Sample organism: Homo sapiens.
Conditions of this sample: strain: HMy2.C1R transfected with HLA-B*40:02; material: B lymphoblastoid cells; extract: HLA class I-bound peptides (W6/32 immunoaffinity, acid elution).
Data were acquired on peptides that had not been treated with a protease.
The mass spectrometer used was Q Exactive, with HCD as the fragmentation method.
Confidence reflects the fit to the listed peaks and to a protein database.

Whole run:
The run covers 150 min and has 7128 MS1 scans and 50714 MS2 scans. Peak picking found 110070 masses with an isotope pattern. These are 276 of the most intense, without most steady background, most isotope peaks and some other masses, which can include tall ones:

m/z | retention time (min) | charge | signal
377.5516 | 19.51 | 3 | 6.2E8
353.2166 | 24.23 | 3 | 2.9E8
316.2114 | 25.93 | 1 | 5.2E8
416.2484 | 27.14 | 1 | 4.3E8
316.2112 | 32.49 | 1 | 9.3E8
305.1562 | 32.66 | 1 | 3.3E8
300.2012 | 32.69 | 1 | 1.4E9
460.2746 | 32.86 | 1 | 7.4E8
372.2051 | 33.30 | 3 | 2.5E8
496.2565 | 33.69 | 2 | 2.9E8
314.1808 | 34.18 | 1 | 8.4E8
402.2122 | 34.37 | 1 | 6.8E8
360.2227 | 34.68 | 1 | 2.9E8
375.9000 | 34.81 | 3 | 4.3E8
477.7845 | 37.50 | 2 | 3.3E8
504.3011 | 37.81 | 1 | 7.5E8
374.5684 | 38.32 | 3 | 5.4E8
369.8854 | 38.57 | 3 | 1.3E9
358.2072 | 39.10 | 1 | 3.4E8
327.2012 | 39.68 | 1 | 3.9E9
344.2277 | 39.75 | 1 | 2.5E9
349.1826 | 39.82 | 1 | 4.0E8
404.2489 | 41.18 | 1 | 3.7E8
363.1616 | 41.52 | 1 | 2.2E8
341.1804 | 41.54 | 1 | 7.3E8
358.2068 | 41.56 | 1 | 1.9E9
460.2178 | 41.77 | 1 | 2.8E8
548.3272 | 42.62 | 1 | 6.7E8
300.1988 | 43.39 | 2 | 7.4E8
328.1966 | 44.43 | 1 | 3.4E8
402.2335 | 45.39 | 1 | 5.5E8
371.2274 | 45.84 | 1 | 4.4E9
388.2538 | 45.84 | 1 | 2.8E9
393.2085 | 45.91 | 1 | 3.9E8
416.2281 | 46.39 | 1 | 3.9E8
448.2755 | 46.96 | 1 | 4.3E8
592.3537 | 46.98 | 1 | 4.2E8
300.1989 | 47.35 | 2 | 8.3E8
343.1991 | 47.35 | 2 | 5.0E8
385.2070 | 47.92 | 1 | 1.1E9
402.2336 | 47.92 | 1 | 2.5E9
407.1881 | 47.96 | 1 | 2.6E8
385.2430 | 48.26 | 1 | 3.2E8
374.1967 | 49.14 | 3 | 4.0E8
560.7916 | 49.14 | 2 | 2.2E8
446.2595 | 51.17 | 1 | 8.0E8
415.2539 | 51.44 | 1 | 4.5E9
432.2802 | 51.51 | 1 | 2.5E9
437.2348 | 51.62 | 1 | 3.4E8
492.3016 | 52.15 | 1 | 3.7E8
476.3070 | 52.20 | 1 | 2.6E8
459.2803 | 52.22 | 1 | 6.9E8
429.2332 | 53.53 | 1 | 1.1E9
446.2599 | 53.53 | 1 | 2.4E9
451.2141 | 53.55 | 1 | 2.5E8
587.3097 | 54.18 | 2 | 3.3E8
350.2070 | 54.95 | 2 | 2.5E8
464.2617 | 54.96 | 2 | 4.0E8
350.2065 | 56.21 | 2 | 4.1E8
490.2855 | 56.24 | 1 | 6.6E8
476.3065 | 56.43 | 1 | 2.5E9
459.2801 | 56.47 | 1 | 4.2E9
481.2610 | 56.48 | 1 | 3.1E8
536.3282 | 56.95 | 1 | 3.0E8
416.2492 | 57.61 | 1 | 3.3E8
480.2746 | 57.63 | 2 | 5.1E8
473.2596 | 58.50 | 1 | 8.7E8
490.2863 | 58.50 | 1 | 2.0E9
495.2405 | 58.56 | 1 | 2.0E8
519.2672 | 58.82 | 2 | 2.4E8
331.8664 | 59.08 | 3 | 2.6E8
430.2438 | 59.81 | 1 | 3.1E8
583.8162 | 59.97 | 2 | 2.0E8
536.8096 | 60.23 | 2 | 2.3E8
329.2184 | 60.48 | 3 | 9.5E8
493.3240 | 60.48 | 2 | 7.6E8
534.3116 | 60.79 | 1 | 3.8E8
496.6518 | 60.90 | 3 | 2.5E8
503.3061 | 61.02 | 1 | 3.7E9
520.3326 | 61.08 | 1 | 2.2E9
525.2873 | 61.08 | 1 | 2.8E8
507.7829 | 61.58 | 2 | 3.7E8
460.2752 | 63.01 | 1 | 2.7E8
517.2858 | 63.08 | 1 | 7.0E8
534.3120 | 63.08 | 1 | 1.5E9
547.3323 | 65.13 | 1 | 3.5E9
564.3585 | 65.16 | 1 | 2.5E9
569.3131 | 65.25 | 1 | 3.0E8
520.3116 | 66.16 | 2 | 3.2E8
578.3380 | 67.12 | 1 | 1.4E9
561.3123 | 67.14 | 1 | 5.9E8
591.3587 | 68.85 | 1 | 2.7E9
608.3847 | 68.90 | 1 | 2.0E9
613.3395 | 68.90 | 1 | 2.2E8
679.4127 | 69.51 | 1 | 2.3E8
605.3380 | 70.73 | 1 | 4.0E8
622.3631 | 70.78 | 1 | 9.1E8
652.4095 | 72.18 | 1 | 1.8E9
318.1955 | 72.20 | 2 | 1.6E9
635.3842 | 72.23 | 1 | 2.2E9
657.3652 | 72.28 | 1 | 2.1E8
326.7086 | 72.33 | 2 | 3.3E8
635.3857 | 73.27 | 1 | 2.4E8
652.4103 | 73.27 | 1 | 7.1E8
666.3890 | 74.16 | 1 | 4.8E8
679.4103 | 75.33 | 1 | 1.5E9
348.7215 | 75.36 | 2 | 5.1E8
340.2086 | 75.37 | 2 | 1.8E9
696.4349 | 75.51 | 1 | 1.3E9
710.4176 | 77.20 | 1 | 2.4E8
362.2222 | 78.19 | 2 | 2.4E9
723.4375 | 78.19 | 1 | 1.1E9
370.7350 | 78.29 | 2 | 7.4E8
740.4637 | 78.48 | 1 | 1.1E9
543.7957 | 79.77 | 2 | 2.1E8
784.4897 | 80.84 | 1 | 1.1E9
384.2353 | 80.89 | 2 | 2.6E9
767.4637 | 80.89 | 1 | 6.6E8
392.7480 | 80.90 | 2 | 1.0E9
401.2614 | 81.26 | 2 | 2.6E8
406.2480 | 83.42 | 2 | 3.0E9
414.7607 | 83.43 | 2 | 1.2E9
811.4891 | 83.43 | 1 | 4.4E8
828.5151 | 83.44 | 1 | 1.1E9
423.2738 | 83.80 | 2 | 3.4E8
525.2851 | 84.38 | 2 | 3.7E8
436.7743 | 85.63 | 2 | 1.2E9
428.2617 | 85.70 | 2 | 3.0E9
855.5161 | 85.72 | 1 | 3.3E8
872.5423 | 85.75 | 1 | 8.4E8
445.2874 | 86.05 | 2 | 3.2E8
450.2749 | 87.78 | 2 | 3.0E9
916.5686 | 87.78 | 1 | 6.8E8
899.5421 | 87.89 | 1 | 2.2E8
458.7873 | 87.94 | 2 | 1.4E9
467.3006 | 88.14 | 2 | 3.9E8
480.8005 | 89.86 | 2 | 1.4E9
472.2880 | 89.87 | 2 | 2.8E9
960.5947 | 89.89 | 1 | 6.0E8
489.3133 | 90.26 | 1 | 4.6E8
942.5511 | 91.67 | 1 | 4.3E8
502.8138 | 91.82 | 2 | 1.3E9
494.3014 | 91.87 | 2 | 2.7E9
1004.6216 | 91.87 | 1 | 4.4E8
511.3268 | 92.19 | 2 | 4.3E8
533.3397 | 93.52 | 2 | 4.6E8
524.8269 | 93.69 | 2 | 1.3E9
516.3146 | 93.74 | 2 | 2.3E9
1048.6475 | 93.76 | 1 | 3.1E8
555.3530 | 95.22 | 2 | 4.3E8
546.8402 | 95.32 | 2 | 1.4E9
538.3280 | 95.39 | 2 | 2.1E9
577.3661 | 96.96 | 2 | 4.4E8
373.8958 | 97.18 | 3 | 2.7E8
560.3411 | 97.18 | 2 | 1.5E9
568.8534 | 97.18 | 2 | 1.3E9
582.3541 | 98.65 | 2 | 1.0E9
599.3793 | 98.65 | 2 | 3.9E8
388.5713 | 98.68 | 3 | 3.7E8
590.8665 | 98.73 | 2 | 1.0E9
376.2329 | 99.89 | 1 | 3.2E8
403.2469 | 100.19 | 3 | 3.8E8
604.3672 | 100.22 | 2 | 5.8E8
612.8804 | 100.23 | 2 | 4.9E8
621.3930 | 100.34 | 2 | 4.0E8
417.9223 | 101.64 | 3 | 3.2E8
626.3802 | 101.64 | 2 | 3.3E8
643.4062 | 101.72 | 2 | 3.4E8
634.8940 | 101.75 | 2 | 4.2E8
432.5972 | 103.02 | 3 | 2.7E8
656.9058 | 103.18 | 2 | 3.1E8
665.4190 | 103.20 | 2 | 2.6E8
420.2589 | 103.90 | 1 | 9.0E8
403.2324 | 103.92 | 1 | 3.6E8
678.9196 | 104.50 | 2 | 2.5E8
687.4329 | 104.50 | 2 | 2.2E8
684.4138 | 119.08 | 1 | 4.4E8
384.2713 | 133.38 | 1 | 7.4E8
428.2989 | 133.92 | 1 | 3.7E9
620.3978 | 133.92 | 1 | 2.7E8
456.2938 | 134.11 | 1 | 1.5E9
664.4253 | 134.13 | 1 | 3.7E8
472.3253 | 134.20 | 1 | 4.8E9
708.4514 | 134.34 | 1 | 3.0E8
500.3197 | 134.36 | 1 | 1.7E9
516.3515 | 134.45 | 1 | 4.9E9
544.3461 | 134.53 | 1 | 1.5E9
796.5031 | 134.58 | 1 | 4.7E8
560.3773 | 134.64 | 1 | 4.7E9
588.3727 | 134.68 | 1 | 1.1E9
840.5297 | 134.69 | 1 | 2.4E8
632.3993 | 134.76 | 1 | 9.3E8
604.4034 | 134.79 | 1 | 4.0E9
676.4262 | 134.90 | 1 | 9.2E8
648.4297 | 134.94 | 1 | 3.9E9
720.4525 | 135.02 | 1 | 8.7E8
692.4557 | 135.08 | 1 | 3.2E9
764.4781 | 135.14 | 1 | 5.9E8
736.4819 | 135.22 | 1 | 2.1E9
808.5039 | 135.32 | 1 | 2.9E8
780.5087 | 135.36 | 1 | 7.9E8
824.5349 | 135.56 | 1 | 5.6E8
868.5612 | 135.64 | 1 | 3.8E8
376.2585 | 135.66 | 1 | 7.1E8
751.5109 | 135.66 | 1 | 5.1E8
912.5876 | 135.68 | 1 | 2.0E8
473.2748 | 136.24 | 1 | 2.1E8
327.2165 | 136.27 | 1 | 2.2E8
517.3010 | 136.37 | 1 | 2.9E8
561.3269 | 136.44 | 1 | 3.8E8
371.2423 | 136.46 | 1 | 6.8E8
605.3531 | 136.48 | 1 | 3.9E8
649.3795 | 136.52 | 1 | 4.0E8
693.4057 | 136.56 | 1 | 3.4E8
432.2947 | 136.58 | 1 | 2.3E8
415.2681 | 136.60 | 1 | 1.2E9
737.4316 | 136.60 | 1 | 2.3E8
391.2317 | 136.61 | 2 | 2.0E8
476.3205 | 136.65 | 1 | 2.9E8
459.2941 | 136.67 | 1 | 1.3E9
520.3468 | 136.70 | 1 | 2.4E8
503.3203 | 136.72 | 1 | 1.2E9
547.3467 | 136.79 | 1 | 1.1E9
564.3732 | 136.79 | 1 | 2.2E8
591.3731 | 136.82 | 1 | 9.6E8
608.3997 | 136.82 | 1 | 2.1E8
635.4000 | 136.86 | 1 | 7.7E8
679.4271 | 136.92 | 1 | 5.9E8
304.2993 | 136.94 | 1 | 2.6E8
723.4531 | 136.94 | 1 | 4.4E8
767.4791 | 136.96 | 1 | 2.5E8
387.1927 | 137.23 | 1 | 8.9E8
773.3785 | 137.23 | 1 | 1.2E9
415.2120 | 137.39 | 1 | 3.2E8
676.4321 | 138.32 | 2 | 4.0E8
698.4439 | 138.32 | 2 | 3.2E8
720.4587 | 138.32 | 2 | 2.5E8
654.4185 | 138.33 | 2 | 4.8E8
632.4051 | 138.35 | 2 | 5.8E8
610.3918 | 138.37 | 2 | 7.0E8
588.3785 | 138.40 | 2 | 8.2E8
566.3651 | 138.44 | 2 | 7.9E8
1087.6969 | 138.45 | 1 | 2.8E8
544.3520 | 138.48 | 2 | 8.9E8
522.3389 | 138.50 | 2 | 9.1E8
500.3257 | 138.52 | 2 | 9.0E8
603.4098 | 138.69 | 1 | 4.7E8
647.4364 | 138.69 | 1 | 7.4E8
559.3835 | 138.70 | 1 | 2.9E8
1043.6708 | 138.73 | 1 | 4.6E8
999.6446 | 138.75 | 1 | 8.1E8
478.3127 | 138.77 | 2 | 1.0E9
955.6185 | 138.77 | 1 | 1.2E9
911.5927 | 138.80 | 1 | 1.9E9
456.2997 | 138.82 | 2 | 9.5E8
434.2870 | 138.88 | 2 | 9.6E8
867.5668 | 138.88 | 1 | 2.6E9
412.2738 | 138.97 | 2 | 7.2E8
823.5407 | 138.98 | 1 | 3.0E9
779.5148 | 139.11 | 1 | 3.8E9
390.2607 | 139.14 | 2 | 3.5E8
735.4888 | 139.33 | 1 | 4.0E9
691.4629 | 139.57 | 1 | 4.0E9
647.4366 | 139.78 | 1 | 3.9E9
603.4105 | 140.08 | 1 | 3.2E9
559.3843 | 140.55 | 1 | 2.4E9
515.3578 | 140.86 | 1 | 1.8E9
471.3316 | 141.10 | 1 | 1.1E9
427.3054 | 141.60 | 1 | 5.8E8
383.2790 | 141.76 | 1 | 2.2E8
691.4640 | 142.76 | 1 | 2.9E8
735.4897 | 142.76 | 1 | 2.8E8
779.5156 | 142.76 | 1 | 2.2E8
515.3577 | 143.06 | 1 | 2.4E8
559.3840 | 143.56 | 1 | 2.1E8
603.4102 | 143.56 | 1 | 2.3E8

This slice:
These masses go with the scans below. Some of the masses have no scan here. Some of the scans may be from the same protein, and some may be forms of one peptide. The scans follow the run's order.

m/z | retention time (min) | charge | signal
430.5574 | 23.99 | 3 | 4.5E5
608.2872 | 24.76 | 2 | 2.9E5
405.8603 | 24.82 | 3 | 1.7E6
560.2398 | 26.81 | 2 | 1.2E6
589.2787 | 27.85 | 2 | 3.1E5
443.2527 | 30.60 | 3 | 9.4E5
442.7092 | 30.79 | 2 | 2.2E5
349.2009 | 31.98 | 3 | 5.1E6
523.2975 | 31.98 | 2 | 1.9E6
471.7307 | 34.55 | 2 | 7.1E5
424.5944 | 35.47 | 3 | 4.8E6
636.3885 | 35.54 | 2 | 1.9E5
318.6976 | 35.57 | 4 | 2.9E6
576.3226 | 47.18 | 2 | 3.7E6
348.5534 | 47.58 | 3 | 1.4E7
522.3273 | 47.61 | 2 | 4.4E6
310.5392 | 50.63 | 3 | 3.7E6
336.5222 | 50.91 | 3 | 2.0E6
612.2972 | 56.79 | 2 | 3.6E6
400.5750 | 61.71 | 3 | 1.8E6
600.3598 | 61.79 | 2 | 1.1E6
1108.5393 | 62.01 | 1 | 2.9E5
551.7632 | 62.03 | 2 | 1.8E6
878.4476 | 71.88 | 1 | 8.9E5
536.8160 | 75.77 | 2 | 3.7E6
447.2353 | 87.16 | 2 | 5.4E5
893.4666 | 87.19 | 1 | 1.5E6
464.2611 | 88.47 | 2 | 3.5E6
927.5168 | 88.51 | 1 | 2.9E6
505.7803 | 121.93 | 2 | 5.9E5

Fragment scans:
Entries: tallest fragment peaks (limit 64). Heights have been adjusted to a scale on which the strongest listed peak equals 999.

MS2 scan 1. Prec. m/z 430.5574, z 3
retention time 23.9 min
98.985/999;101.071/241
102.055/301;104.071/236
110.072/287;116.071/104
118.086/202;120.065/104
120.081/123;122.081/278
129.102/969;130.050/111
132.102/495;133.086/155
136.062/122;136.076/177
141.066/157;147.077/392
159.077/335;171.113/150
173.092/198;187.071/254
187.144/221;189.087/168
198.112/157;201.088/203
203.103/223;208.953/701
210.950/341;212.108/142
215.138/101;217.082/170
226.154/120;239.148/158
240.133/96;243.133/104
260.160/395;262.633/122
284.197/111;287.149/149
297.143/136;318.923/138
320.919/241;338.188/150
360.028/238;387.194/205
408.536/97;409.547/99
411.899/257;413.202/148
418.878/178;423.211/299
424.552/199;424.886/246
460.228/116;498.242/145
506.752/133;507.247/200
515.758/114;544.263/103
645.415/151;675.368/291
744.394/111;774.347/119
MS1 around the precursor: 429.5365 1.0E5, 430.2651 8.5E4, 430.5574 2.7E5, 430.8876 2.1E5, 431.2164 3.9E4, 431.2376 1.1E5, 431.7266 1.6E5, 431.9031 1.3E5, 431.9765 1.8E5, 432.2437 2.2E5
Identified fragments:
y1 +L	132.102
y2 +Q	260.160
b3 +REH	423.211
b3²⁺	212.108
b4²⁺ +T	262.633
b6 +SY	774.347
b8²⁺ +KQ	515.758
y2-NH3	243.133
b3-H2O²⁺	203.103
b5-H2O²⁺	297.143
b8-H2O²⁺	506.752
b8-NH3²⁺	507.247
precursor-H2O³⁺	424.552
precursor-NH3³⁺	424.886
immonium Q	101.071
immonium E	102.055
immonium H	110.072
immonium Y	136.076
Top hit: REHTSYKQQL - 99%
From: Structural maintenance of chromosomes protein 2 (SMC2, O95347)

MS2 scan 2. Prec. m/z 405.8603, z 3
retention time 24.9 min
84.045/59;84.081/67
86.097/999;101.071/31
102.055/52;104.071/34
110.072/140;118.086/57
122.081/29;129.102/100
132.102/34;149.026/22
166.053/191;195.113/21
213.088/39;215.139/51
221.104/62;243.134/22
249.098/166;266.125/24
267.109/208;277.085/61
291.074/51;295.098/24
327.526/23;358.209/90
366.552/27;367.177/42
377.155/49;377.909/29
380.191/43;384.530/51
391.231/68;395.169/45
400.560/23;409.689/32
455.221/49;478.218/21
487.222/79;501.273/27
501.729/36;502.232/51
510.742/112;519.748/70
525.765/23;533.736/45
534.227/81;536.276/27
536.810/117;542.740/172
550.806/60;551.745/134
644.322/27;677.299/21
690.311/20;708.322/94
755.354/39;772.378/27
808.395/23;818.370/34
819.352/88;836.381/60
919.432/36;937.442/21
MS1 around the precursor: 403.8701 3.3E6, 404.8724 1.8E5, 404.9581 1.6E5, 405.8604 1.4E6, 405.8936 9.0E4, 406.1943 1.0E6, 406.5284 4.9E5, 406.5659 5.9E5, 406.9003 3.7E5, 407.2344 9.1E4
Identified fragments:
y1 +M[+15.9949]	166.053
y2 +E	295.098
y4 +KL	536.276
y6 +GD	708.322
y7 +Q	836.381
y8²⁺ +H	487.222
y9²⁺ +E	551.745
b2 +IE	243.134
b3 +H	380.191
b7	808.395
b9²⁺ +LE	525.765
y2-H2O	277.085
y6-CH4SO	644.322
y6-H2O	690.311
y7-H2O	818.370
y7-NH3	819.352
y7-H2O²⁺	409.689
y8-H2O²⁺	478.218
y9-CH4SO²⁺	519.748
y9-H2O²⁺	542.740
a2	215.139
precursor-CH4SO³⁺	384.530
internal-EH-H2O	249.098
internal-HQ	266.125
internal-EH	267.109
internal-EHQ-H2O	377.155
internal-EHQ	395.169
immonium E-H2O	84.045
immonium K-NH3	84.081
immonium L/I	86.097
immonium Q	101.071
immonium E	102.055
immonium H	110.072
Top hit: IEHQGDKLEM[+15.9949] - 99%
From: Outer dense fiber protein 2 (ODF2, Q5BJF6)

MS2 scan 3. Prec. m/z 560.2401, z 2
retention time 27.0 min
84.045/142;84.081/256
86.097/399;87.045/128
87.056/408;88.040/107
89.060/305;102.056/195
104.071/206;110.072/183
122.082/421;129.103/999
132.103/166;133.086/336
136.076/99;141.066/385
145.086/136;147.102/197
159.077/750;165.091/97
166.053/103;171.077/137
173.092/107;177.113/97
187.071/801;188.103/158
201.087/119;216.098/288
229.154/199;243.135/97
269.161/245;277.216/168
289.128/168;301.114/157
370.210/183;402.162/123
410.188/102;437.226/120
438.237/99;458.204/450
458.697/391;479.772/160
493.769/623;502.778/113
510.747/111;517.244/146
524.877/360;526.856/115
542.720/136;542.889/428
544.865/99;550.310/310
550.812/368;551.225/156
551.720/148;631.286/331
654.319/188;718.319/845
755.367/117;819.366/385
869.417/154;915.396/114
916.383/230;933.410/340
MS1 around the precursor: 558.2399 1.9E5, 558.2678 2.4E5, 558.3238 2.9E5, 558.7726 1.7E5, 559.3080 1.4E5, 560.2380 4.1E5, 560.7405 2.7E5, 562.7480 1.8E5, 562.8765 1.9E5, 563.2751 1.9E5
Identified fragments:
y1 +L	132.103
y2 +H	269.161
y3 +T	370.210
y4 +M[+15.9949]	517.244
y5 +N	631.286
y6 +S	718.319
y7 +T	819.366
y7²⁺	410.188
y8 +N	933.410
b2 +GE	187.071
b3 +N	301.114
b4 +T	402.162
y6-CH4SO	654.319
y7-CH4SO	755.367
y8-CH4SO	869.417
y8-H2O	915.396
y8-NH3	916.383
y8-H2O²⁺	458.204
y8-NH3²⁺	458.697
a2	159.077
internal-NT-CO	188.103
internal-NT	216.098
immonium E-H2O	84.045
immonium L/I	86.097
immonium N	87.056
immonium E	102.056
immonium H	110.072
Top hit: GENTSNM[+15.9949]THL - 99%
From: PDZ and LIM domain protein 1 (PDLIM1, O00151)

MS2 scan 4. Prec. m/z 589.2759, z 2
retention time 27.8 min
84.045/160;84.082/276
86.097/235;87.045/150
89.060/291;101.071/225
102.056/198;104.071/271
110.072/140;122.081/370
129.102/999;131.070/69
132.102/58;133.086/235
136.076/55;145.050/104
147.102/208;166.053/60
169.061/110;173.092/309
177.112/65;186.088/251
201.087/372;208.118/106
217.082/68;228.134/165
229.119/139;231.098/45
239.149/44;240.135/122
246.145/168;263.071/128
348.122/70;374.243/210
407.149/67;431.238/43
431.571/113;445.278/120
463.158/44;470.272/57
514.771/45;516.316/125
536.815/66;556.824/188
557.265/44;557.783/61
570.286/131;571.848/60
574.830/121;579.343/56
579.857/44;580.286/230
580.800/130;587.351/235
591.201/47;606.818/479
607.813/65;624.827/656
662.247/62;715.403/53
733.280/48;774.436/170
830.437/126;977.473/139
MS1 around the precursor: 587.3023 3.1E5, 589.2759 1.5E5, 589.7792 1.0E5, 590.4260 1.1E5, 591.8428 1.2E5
Identified fragments:
y2 +QV	246.145
y3 +K	374.243
y4 +A	445.278
y5 +A	516.316
y6 +A	587.351
y8 +GA	715.403
y9 +D	830.437
y10 +M[+15.9949]	977.473
b2 +AE	201.087
b3 +M[+15.9949]	348.122
b6 +DGA	591.201
b7 +A	662.247
b8 +A	733.280
y2-H2O	228.134
y2-NH3	229.119
a2	173.092
immonium E-H2O	84.045
immonium K-NH3	84.082
immonium Q	101.071
immonium E	102.056
Top hit: AEM[+15.9949]DGAAAAKQV - 90%
From: Outer dense fiber protein 2 (ODF2, Q5BJF6)

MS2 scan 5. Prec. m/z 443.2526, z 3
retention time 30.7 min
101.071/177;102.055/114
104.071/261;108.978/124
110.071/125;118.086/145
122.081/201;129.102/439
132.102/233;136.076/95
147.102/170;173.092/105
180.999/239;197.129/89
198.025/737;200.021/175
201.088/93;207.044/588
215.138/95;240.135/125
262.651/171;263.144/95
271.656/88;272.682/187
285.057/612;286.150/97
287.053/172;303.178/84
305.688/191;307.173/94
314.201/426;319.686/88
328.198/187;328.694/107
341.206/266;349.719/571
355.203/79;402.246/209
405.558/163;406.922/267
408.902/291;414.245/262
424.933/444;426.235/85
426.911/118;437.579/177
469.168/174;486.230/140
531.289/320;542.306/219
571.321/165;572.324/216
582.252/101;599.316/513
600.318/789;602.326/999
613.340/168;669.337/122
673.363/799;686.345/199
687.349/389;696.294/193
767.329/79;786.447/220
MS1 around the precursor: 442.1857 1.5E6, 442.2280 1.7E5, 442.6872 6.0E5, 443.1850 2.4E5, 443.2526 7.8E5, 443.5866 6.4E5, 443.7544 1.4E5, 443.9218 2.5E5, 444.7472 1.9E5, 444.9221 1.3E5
Identified fragments:
y1 +L	132.102
y3 +NR	402.246
y4 +E	531.289
y5 +A	602.326
y6 +A	673.363
y7 +L	786.447
b2 +RE	286.150
b3 +K	414.245
b4 +Q	542.306
b4²⁺	271.656
b5²⁺ +L	328.198
b4-H2O²⁺	262.651
b4-NH3²⁺	263.144
b5-NH3²⁺	319.686
b6-NH3²⁺	355.203
precursor-NH3³⁺	437.579
immonium Q	101.071
immonium E	102.055
Top hit: REKQLAAENRL - 99%
From: Myosin-9 (MYH9, P35579)

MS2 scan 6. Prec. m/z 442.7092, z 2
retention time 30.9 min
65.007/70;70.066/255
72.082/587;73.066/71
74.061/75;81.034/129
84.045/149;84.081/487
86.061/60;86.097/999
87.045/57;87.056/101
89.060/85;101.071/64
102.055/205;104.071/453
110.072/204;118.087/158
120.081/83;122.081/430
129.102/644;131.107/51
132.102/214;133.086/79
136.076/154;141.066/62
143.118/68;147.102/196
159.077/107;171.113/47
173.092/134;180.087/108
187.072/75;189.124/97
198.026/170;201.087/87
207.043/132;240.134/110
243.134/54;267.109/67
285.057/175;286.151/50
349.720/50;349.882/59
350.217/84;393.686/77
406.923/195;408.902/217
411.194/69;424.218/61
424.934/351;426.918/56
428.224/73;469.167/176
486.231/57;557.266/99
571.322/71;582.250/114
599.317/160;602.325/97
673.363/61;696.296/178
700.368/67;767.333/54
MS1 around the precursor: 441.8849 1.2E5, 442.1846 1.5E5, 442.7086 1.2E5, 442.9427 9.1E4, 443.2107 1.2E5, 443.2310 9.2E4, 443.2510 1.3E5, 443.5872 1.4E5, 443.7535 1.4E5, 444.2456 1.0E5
Identified fragments:
y1 +V	118.087
y2 +A	189.124
b2 +HE	267.109
b4 +SD	469.167
b5 +I	582.250
b6 +N	696.296
b7 +A	767.333
y2-H2O	171.113
immonium V	72.082
immonium E-H2O	84.045
immonium L/I	86.097
immonium N	87.056
immonium E	102.055
immonium H	110.072
Top hit: HESDINAV - 95%
From: Guanine nucleotide-binding protein G(I)/G(S)/G(T) subunit beta-2 (GNB2, P62879)

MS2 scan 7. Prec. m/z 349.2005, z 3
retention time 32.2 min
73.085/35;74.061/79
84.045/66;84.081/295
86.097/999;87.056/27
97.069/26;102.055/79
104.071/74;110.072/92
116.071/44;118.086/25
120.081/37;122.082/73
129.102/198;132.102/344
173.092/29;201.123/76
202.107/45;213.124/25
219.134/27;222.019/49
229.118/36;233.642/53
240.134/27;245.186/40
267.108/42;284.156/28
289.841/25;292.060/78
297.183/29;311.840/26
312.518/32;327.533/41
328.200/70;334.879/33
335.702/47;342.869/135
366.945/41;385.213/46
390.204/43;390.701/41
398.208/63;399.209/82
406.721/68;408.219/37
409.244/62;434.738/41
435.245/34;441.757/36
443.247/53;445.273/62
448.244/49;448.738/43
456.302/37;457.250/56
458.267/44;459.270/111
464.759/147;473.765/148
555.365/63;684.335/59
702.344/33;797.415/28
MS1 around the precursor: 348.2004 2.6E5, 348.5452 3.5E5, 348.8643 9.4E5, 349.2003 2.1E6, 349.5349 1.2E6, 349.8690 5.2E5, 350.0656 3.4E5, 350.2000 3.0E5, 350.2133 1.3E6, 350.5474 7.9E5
Identified fragments:
y1 +L	132.102
y2 +I	245.186
y7²⁺	409.244
y8²⁺ +E	473.765
b2 +VE	229.118
y8-H2O²⁺	464.759
a2	201.123
immonium E-H2O	84.045
immonium K-NH3	84.081
immonium L/I	86.097
immonium N	87.056
immonium E	102.055
Top hit: VENDKSKIL - 90%
From: Structural maintenance of chromosomes protein 2 (SMC2, O95347)

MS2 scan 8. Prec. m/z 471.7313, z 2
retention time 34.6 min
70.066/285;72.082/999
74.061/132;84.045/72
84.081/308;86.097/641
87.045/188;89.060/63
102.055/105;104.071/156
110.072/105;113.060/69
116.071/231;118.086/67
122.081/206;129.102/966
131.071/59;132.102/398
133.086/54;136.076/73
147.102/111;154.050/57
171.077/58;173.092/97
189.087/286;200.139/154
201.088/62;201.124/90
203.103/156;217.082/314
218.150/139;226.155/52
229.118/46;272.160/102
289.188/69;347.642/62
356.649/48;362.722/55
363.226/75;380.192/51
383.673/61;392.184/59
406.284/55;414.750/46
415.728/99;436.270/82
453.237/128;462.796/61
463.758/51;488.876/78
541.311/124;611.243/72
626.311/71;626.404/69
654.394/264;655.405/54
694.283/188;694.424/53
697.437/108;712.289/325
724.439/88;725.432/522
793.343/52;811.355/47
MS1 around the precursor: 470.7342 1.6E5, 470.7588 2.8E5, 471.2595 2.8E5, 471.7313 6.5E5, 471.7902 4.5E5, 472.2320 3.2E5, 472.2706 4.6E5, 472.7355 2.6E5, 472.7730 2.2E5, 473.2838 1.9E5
Identified fragments:
y1 +L	132.102
b5	611.243
b6 +T	712.289
b6²⁺	356.649
b7 +V	811.355
b6-H2O	694.283
b6-H2O²⁺	347.642
b7-H2O	793.343
a1	74.061
a2	203.103
immonium V	72.082
immonium E-H2O	84.045
immonium L/I	86.097
immonium E	102.055
immonium H	110.072
Top hit: TEHENTVL - 90%
From: Outer dense fiber protein 2 (ODF2, Q5BJF6)

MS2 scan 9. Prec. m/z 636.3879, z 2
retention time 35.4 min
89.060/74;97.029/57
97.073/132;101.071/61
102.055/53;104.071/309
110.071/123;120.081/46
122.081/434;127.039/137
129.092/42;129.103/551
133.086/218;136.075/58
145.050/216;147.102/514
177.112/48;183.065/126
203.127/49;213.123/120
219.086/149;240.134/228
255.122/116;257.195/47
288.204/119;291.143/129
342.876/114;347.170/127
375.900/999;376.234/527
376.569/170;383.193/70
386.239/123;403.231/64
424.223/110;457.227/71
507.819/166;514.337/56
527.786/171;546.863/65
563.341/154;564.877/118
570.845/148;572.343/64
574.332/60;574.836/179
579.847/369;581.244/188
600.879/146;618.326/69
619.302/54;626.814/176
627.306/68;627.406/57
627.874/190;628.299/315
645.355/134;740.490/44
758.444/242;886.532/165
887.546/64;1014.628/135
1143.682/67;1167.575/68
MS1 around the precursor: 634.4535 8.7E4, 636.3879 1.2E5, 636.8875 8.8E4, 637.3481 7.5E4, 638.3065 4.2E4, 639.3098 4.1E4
Identified fragments:
y2 +RI	288.204
y3 +D	403.231
y5 +LE	645.355
y6 +L	758.444
y7 +K	886.532
y8 +K	1014.628
y8²⁺	507.819
y9 +E	1143.682
y9²⁺	572.343
b3 +KEK	386.239
b4 +K	514.337
b6 +LL	740.490
b9²⁺ +EDR	570.845
y9-H2O²⁺	563.341
b2-H2O	240.134
precursor-NH3²⁺	627.874
immonium E	102.055
Top hit: KEKKLLEDRI - 99%
From: Myosin-9 (MYH9, P35579)

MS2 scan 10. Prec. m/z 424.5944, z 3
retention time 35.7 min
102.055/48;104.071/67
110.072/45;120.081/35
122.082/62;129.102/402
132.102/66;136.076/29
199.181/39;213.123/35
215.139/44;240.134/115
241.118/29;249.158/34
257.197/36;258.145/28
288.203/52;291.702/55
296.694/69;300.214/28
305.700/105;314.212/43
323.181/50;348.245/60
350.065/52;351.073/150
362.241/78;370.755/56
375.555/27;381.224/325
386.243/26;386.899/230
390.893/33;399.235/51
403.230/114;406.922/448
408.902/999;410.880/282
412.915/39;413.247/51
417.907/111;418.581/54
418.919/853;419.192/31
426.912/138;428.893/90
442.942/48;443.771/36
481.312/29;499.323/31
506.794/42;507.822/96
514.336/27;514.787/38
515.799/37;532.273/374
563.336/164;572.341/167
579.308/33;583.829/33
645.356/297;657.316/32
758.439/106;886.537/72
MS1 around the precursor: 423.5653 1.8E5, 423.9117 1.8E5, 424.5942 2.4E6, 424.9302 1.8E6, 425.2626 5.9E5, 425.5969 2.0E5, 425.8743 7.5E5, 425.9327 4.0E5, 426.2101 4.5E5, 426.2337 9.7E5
The same neutral mass as scan 9, in a different charge state and at about the same time. The peaks in common include that scan's b4, y2, y3, y5, y6, y7, y8²⁺ and y9²⁺.
Identified fragments:
y1 +I	132.102
y2 +R	288.203
y3 +D	403.230
y4 +E	532.273
y5 +L	645.356
y5²⁺	323.181
y6 +L	758.439
y7 +K	886.537
y7²⁺	443.771
y8²⁺ +K	507.822
y9²⁺ +E	572.341
b2 +KE	258.145
b3 +K	386.243
b4 +K	514.336
b5²⁺ +L	314.212
b6²⁺ +L	370.755
y9-H2O²⁺	563.336
b2-H2O	240.134
b2-NH3	241.118
b4-NH3²⁺	249.158
b5-NH3²⁺	305.700
b6-NH3²⁺	362.241
precursor-NH3³⁺	418.919
internal-EKKL	499.323
immonium E	102.055
Top hit: KEKKLLEDRI - 99%
From: Myosin-9 (MYH9, P35579)

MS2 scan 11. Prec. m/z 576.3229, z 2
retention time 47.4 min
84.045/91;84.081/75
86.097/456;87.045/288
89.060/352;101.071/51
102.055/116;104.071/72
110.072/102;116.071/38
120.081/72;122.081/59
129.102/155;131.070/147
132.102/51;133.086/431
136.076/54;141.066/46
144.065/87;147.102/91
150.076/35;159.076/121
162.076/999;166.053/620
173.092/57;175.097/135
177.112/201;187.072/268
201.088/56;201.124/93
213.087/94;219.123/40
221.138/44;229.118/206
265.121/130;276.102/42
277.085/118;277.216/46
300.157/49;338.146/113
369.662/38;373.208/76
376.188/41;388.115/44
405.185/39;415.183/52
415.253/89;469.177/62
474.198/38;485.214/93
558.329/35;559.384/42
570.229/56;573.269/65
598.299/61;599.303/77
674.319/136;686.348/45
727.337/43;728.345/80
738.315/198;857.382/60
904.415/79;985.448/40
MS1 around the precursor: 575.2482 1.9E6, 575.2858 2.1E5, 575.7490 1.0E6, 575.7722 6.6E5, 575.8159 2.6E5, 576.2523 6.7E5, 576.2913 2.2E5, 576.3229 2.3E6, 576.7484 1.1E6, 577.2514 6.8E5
Identified fragments: none
Top hit: no reliable match

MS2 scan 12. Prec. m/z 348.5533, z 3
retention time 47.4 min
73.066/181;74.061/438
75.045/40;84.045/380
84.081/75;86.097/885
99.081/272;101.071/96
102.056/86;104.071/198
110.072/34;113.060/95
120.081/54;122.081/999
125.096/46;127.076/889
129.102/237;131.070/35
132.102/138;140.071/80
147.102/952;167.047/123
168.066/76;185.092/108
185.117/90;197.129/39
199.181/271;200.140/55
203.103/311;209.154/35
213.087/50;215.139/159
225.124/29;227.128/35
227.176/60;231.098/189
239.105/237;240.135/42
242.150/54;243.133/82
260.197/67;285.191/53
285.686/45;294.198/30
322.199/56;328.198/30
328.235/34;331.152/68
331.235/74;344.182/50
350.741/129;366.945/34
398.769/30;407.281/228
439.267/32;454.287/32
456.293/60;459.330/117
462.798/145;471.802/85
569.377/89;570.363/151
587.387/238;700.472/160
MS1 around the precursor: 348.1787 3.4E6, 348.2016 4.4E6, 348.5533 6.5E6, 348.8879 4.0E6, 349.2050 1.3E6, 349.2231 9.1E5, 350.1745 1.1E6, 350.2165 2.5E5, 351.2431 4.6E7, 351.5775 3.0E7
Identified fragments:
y1 +L	132.102
y2 +K	260.197
y3 +A	331.235
y4 +K	459.330
y5 +Q	587.387
y5²⁺	294.198
y6 +I	700.472
y6²⁺	350.741
y7²⁺ +L	407.281
y8²⁺ +E	471.802
b2 +TE	231.098
b3 +L	344.182
y5-NH3	570.363
y5-NH3²⁺	285.686
y7-NH3²⁺	398.769
y8-H2O²⁺	462.798
b2-H2O	213.087
a1	74.061
a2	203.103
internal-QKA	328.198
internal-KAK	328.235
internal-QKAK	456.293
immonium E-H2O	84.045
immonium K-NH3	84.081
immonium L/I	86.097
immonium Q	101.071
immonium E	102.056
Top hit: TELIQKAKL - 99%
From: 14-3-3 protein theta (YWHAQ, P27348)

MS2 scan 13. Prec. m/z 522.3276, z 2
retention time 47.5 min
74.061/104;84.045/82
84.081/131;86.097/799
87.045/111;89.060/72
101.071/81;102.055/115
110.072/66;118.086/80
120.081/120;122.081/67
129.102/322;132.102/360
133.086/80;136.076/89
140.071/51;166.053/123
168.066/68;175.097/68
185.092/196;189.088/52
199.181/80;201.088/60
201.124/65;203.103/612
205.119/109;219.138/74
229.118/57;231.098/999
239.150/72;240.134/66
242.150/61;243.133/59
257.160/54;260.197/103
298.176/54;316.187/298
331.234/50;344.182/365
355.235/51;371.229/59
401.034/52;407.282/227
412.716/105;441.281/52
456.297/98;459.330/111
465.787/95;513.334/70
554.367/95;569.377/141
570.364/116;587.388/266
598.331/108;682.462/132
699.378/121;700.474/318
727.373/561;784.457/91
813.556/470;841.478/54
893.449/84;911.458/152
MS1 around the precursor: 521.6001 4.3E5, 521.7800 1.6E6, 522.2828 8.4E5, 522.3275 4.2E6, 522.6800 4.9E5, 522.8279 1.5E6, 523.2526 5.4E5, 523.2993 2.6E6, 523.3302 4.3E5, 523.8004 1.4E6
The same neutral mass as scan 12, in a different charge state and at about the same time. The peaks in common include scan 12's b3, y1, y2, y3, y4, y5, y6 and y7²⁺.
Identified fragments:
y1 +L	132.102
y2 +K	260.197
y3 +A	331.234
y4 +K	459.330
y5 +Q	587.388
y6 +I	700.474
y7 +L	813.556
y7²⁺	407.282
b2 +TE	231.098
b3 +L	344.182
b7	784.457
y5-NH3	570.364
a1	74.061
a2	203.103
a3	316.187
internal-IQ	242.150
internal-EL	243.133
internal-QK	257.160
internal-LIQ	355.235
internal-IQKA	441.281
immonium E-H2O	84.045
immonium K-NH3	84.081
immonium L/I	86.097
immonium Q	101.071
immonium E	102.055
Top hit: TELIQKAKL - 99%
From: 14-3-3 protein theta (YWHAQ, P27348)

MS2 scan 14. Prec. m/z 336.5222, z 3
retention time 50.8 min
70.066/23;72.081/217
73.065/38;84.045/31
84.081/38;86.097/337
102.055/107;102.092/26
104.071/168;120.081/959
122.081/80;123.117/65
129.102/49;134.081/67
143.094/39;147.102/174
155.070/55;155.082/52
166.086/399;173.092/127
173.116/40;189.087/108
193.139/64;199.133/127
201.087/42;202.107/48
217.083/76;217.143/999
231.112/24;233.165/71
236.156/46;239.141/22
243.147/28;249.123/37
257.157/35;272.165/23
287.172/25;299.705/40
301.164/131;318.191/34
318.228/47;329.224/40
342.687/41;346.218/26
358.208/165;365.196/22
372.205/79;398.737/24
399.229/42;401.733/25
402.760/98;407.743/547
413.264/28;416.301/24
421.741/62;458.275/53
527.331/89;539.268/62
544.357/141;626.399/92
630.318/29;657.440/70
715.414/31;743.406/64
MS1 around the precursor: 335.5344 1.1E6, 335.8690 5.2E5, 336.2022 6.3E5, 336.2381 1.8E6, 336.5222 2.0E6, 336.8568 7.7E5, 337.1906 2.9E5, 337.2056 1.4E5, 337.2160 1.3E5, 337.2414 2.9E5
Identified fragments:
y1 +F	166.086
b2 +SE	217.083
b3²⁺ +K	173.092
b5 +RE	630.318
b6 +L	743.406
b6²⁺	372.205
b7²⁺ +V	421.741
a2	189.087
a6	715.414
internal-KREL	527.331
immonium V	72.081
immonium E-H2O	84.045
immonium K-NH3	84.081
immonium L/I	86.097
immonium E	102.055
immonium F	120.081
Top hit: SEKRELVF - 95%
From: Eukaryotic translation initiation factor 1A, Y-chromosomal (EIF1AY, O14602) (or a close relative)

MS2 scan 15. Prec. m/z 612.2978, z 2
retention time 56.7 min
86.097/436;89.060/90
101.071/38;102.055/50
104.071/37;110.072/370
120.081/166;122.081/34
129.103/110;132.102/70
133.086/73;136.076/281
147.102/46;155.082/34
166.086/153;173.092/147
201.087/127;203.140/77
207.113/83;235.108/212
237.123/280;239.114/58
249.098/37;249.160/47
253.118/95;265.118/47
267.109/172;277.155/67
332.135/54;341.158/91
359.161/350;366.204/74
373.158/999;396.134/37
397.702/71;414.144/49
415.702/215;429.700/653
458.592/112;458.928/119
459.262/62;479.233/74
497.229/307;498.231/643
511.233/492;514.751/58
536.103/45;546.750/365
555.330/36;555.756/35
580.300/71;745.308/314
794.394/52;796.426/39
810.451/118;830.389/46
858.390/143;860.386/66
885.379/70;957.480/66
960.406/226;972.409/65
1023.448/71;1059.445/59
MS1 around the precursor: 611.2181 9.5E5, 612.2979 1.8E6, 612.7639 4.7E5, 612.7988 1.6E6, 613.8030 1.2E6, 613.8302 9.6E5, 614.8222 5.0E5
Identified fragments:
y1 +I	132.102
y2 +A	203.140
y3 +Y	366.204
y7	810.451
y8 +M[+15.9949]	957.480
b2 +HE	267.109
b3 +M[+15.9949]	414.144
b6 +PPH	745.308
b6²⁺	373.158
b7 +I	858.390
b7²⁺	429.700
b8²⁺ +Y	511.233
b9²⁺ +A	546.750
b2-H2O	249.098
b3-H2O	396.134
b7-CH4SO	794.394
a2	239.114
precursor-CH4SO²⁺	580.300
internal-YA-CO	207.113
internal-YA	235.108
internal-IY-CO	249.160
internal-IY	277.155
immonium L/I	86.097
immonium E	102.055
immonium H	110.072
immonium Y	136.076
Top hit: HEM[+15.9949]PPHIYAI - 99%
From: Myosin-9 (MYH9, P35579) (or a close relative)

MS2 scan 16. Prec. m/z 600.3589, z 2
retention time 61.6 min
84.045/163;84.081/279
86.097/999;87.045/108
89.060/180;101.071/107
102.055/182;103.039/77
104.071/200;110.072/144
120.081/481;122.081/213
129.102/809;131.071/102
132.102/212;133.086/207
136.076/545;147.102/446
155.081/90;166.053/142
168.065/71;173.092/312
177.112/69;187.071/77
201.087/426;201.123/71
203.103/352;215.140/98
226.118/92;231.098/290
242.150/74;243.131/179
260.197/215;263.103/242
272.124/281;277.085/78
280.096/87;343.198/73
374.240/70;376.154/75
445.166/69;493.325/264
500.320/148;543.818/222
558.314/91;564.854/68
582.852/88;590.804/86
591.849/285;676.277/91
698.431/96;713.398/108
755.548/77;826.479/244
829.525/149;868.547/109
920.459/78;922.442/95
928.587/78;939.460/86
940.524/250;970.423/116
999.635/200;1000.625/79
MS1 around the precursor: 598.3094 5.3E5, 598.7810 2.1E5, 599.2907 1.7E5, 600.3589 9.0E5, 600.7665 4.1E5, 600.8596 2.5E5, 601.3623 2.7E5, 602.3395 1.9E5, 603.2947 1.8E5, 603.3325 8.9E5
Identified fragments:
y1 +L	132.102
y2 +K	260.197
y3 +N	374.240
y7	829.525
y8 +V	928.587
y9 +A	999.635
y9²⁺	500.320
b2 +AE	201.087
b3 +A	272.124
b7	713.398
b8 +L	826.479
b9 +N	940.524
a2	173.092
precursor-NH3²⁺	591.849
immonium E-H2O	84.045
immonium K-NH3	84.081
immonium L/I	86.097
immonium E	102.055
Top hit: AEAVSRVLNKL - 99%
From: Copper transport protein ATOX1 (ATOX1, O00244)

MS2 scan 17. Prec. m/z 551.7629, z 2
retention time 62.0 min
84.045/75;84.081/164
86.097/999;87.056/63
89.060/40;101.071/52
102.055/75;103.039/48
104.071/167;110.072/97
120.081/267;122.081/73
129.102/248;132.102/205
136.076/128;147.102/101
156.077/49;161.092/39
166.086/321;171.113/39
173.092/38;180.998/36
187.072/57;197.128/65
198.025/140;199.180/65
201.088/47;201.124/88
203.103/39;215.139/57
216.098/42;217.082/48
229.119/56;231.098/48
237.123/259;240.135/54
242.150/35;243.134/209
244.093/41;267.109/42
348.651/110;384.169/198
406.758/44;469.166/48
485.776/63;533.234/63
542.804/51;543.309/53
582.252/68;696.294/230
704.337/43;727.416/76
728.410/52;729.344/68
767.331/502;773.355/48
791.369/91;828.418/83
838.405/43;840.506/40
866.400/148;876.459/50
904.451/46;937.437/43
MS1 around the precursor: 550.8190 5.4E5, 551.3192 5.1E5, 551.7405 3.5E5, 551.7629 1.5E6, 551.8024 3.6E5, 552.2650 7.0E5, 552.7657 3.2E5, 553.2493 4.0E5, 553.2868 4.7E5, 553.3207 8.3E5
Compared with scan 6, this peptide measures about 218.11 Da heavier. Recurring here: that scan's b2, b4, b5, b6 and b7.
Identified fragments:
y1 +F	166.086
y2 +A	237.123
b2 +HE	267.109
b4 +SD	469.166
b5 +I	582.252
b6 +N	696.294
b6²⁺	348.651
b7 +A	767.331
b7²⁺	384.169
b8 +V	866.400
b9 +A	937.437
a8	838.405
internal-AV	171.113
internal-DI-CO	201.124
internal-ES	217.082
internal-DI	229.119
internal-AVA	242.150
immonium E-H2O	84.045
immonium L/I	86.097
immonium N	87.056
immonium E	102.055
immonium H	110.072
immonium F	120.081
Top hit: HESDINAVAF - 99%
From: Guanine nucleotide-binding protein G(I)/G(S)/G(T) subunit beta-2 (GNB2, P62879)

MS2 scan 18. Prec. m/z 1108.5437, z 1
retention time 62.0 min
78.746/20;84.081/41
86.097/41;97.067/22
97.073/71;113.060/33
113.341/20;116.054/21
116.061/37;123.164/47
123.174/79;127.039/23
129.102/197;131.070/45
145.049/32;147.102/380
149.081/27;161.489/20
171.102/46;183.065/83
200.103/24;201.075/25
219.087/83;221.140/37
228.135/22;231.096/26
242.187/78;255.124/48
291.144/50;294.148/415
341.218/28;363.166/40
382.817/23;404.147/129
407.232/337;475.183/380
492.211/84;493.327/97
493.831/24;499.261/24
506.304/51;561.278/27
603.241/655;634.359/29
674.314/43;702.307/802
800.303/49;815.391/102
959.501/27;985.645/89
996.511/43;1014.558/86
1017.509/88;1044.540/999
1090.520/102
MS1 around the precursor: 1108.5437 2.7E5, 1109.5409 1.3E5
Identified fragments:
y2 +KM[+15.9949]	294.148
y3 +I	407.232
y4 +V	506.304
y5 +Q	634.359
b3 +[-17.0265]-QEY	404.147
b4 +A	475.183
b5 +Q	603.241
b6 +V	702.307
b7 +I	815.391
a6	674.314
precursor-CH4SO	1044.540
precursor-H2O	1090.520
internal-AQ	200.103
internal-QV	228.135
internal-IK	242.187
internal-QVI	341.218
internal-YAQ	363.166
internal-EYAQ	492.211
immonium K-NH3	84.081
immonium L/I	86.097
Top hit: [-17.0265]-QEYAQVIKM[+15.9949] - 90%
From: Eukaryotic translation initiation factor 1A, Y-chromosomal (EIF1AY, O14602) (or a close relative)

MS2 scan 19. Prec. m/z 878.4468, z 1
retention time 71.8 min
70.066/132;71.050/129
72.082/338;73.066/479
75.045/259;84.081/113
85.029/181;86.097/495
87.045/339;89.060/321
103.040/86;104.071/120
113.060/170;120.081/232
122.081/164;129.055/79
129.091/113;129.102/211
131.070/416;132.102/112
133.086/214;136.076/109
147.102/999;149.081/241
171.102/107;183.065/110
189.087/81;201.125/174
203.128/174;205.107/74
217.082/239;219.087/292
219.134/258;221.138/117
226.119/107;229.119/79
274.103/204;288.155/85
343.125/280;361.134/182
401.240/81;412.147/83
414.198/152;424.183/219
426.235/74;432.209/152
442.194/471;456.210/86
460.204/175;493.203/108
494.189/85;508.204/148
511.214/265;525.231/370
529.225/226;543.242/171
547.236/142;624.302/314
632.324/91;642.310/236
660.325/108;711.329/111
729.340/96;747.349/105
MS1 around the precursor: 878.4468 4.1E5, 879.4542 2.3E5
Identified fragments:
y1 +L	132.102
y2 +S	219.134
b2 +SE	217.082
b3 +G	274.103
b4 +S	361.134
b5 +V	460.204
b6 +S	547.236
b7 +L	660.325
b8 +S	747.349
y2-H2O	201.125
y4-H2O	401.240
b4-H2O	343.125
b5-H2O	442.194
b6-H2O	529.225
b7-H2O	642.310
b8-H2O	729.340
a2	189.087
a5	432.209
a7	632.324
internal-SLS	288.155
immonium V	72.082
immonium L/I	86.097
Top hit: SEGSVSLSL - 99%
From: RNA exonuclease 4 (REXO4, Q9GZR2)

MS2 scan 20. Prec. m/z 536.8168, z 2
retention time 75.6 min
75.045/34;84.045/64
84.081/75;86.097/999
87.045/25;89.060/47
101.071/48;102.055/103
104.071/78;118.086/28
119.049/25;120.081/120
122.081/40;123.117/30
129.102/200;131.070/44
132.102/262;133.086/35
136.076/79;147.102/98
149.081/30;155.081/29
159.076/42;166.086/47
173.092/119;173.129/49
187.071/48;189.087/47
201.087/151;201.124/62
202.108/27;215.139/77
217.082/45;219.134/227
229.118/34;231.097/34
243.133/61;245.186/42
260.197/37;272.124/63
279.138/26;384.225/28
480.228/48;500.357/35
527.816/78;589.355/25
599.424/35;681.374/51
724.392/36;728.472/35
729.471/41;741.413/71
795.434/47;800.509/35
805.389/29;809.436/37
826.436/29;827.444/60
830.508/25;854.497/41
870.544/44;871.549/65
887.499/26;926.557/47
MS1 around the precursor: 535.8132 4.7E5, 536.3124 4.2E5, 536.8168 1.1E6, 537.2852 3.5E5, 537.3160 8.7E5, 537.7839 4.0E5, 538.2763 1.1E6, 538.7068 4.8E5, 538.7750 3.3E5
Identified fragments:
y1 +L	132.102
y2 +S	219.134
b2 +LE	243.133
b6	741.413
b7 +I	854.497
y2-H2O	201.124
b6-NH3	724.392
a2	215.139
precursor-H2O²⁺	527.816
immonium E-H2O	84.045
immonium K-NH3	84.081
immonium L/I	86.097
immonium Q	101.071
immonium E	102.055
Top hit: LEKELQISL - 95%
From: Histone-lysine N-methyltransferase 2A (KMT2A, Q03164)
Likely co-fragmented peptide: AEAAEVILRV, 2+, precursor 535.81. Ions: y1 118.086, b2 201.087, b3 272.124, y4 500.357, y5 599.424, y8 870.544

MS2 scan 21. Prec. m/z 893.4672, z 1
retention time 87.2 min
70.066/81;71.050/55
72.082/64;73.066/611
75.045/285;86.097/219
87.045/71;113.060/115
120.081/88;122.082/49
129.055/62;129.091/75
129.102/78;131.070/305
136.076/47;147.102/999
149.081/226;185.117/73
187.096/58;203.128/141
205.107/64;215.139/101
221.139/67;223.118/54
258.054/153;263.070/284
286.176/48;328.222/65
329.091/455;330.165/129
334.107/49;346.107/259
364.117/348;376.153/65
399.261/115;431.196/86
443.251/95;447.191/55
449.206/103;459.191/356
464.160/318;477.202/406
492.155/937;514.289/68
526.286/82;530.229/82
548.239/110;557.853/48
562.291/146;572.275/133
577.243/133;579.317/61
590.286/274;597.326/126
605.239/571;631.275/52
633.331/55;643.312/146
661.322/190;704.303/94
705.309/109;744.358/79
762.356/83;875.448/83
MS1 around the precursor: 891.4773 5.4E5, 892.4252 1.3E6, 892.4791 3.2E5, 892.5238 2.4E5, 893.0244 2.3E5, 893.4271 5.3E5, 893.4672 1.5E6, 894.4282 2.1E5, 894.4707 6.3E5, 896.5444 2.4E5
Identified fragments:
b2 +M[+15.9949]D	263.070
b3 +T	364.117
b4 +L	477.202
b5 +L	590.286
b6 +A	661.322
y2-H2O	215.139
y3-H2O	286.176
y4-H2O	399.261
b4-H2O	459.191
b5-CH4SO	526.286
b5-H2O	572.275
b6-CH4SO	597.326
b6-H2O	643.312
b7-H2O	744.358
a4	449.206
a5	562.291
a6	633.331
precursor-H2O	875.448
internal-TLL	328.222
internal-DTL	330.165
internal-DTLL	443.251
immonium L/I	86.097
Top hit: M[+15.9949]DTLLATL - 99%
From: Copper transport protein ATOX1 (ATOX1, O00244)

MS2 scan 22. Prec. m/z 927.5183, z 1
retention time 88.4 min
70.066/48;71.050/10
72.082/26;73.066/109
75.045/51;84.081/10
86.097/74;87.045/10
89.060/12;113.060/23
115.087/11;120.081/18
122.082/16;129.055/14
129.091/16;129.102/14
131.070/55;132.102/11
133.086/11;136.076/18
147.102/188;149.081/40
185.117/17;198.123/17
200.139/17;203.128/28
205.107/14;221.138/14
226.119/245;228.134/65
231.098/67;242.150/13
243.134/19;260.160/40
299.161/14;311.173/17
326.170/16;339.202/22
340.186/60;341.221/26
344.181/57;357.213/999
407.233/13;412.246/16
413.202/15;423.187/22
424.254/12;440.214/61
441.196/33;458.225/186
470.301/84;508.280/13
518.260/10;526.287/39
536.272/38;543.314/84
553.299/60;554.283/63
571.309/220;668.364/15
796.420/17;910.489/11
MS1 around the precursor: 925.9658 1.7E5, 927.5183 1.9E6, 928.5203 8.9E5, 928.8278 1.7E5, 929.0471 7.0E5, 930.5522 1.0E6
Identified fragments:
y1 +L	132.102
y2 +Q	260.160
y3 +P	357.213
y4 +L	470.301
b2 +TE	231.098
b3 +L	344.181
b4 +N	458.225
b5 +L	571.309
b6 +P	668.364
b7 +Q	796.420
y2-H2O	242.150
y3-H2O	339.202
b4-H2O	440.214
b4-NH3	441.196
b5-H2O	553.299
b5-NH3	554.283
a5	543.314
precursor-NH3	910.489
internal-PQ-CO	198.123
internal-LN-CO	200.139
internal-PQ	226.119
internal-LN	228.134
internal-EL	243.134
internal-LNL	341.221
immonium P	70.066
immonium L/I	86.097
Top hit: TELNLPQL - 99%
From: Prefoldin subunit 5 (PFDN5, Q99471)

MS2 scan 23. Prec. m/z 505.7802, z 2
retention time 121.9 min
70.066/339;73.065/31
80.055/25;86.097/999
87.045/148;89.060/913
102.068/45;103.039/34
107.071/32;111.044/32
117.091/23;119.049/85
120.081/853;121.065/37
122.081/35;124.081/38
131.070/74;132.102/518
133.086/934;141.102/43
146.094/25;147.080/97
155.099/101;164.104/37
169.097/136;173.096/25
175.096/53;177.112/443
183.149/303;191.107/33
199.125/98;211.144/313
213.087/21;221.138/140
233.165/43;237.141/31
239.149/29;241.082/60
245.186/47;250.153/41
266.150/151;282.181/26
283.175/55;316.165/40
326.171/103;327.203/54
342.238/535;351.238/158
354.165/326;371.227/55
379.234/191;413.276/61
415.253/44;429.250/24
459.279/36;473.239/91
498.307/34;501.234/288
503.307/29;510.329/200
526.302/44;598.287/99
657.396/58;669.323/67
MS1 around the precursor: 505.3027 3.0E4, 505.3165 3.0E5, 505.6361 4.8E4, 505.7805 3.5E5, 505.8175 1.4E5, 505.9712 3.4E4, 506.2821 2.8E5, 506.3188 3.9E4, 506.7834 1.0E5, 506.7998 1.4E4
Identified fragments:
y1 +L	132.102
y2 +I	245.186
y3 +P	342.238
y4 +A	413.276
y5 +P	510.329
y6 +F	657.396
b2 +[-17.0265]-QE	241.082
b3 +L	354.165
b4 +F	501.234
b5 +P	598.287
b6 +A	669.323
a2	213.087
a3	326.171
a4	473.239
internal-PA-CO	141.102
internal-PA	169.097
internal-PI-CO	183.149
internal-PI	211.144
internal-PAP	266.150
internal-API	282.181
internal-FPA	316.165
internal-PAPI	379.234
internal-LFPA	429.250
immonium P	70.066
immonium L/I	86.097
immonium F	120.081
Top hit: [-17.0265]-QELFPAPIL - 99%
From: Fc receptor-like A (FCRLA, Q7L513)

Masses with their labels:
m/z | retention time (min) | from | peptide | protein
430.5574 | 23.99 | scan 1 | REHTSYKQQL | SMC2
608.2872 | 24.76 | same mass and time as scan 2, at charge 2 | IEHQGDKLEM[+15.9949] | ODF2
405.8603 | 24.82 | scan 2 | IEHQGDKLEM[+15.9949] | ODF2
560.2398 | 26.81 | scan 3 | GENTSNM[+15.9949]THL | PDLIM1
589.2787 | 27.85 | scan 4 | AEM[+15.9949]DGAAAAKQV | ODF2
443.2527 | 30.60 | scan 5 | REKQLAAENRL | MYH9
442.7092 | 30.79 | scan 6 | HESDINAV | GNB2
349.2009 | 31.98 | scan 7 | VENDKSKIL | SMC2
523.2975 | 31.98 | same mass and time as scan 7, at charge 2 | VENDKSKIL | SMC2
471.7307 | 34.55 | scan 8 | TEHENTVL | ODF2
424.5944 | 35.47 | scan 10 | KEKKLLEDRI | MYH9
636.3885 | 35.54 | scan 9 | KEKKLLEDRI | MYH9
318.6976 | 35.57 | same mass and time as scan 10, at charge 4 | KEKKLLEDRI | MYH9
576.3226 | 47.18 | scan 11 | unlabelled | -
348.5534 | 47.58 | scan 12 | TELIQKAKL | YWHAQ
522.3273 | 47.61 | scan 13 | TELIQKAKL | YWHAQ
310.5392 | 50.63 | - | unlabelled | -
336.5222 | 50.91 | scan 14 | SEKRELVF | EIF1AY (or a close relative)
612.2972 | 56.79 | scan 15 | HEM[+15.9949]PPHIYAI | MYH9 (or a close relative)
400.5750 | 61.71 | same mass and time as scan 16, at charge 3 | AEAVSRVLNKL | ATOX1
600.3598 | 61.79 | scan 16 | AEAVSRVLNKL | ATOX1
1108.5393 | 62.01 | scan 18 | [-17.0265]-QEYAQVIKM[+15.9949] | EIF1AY (or a close relative)
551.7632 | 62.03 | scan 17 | HESDINAVAF | GNB2
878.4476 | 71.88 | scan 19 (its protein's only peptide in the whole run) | SEGSVSLSL | REXO4 (rests on one peptide)
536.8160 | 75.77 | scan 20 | LEKELQISL | KMT2A
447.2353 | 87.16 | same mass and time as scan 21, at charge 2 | M[+15.9949]DTLLATL | ATOX1
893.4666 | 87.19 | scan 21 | M[+15.9949]DTLLATL | ATOX1
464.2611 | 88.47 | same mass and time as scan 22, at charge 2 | TELNLPQL | PFDN5
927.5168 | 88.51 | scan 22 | TELNLPQL | PFDN5
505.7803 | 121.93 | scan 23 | [-17.0265]-QELFPAPIL | FCRLA

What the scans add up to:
- Scans 1 and 7: 2 peptides of Structural maintenance of chromosomes protein 2 (SMC2, O95347). These scans cover residues 831-840 and 1008-1016 of its 1197 residues.
- Scans 2, 4 and 8: 3 peptides of Outer dense fiber protein 2 (ODF2, Q5BJF6). These scans cover residues 172-179, 214-225 and 638-647 of its 829 residues.
- Scans 5, 9, 10 and 15: 3 peptides of Myosin-9 (MYH9, P35579). These scans cover residues 144-153, 858-868 and 992-1001 of its 1960 residues. 1 of the peptides could also come from a close relative.
- Scans 6 and 17: 2 peptides of Guanine nucleotide-binding protein G(I)/G(S)/G(T) subunit beta-2 (GNB2, P62879). These scans cover residues 225-234 of its 340 residues.
- Scans 14 and 18: 2 peptides of Eukaryotic translation initiation factor 1A, Y-chromosomal (EIF1AY, O14602). These scans cover residues 21-28 and 33-41 of its 144 residues. Each could also come from a close relative.
- Scans 16 and 21: 2 peptides of Copper transport protein ATOX1 (ATOX1, O00244). These scans cover residues 16-26 and 48-55 of its 68 residues.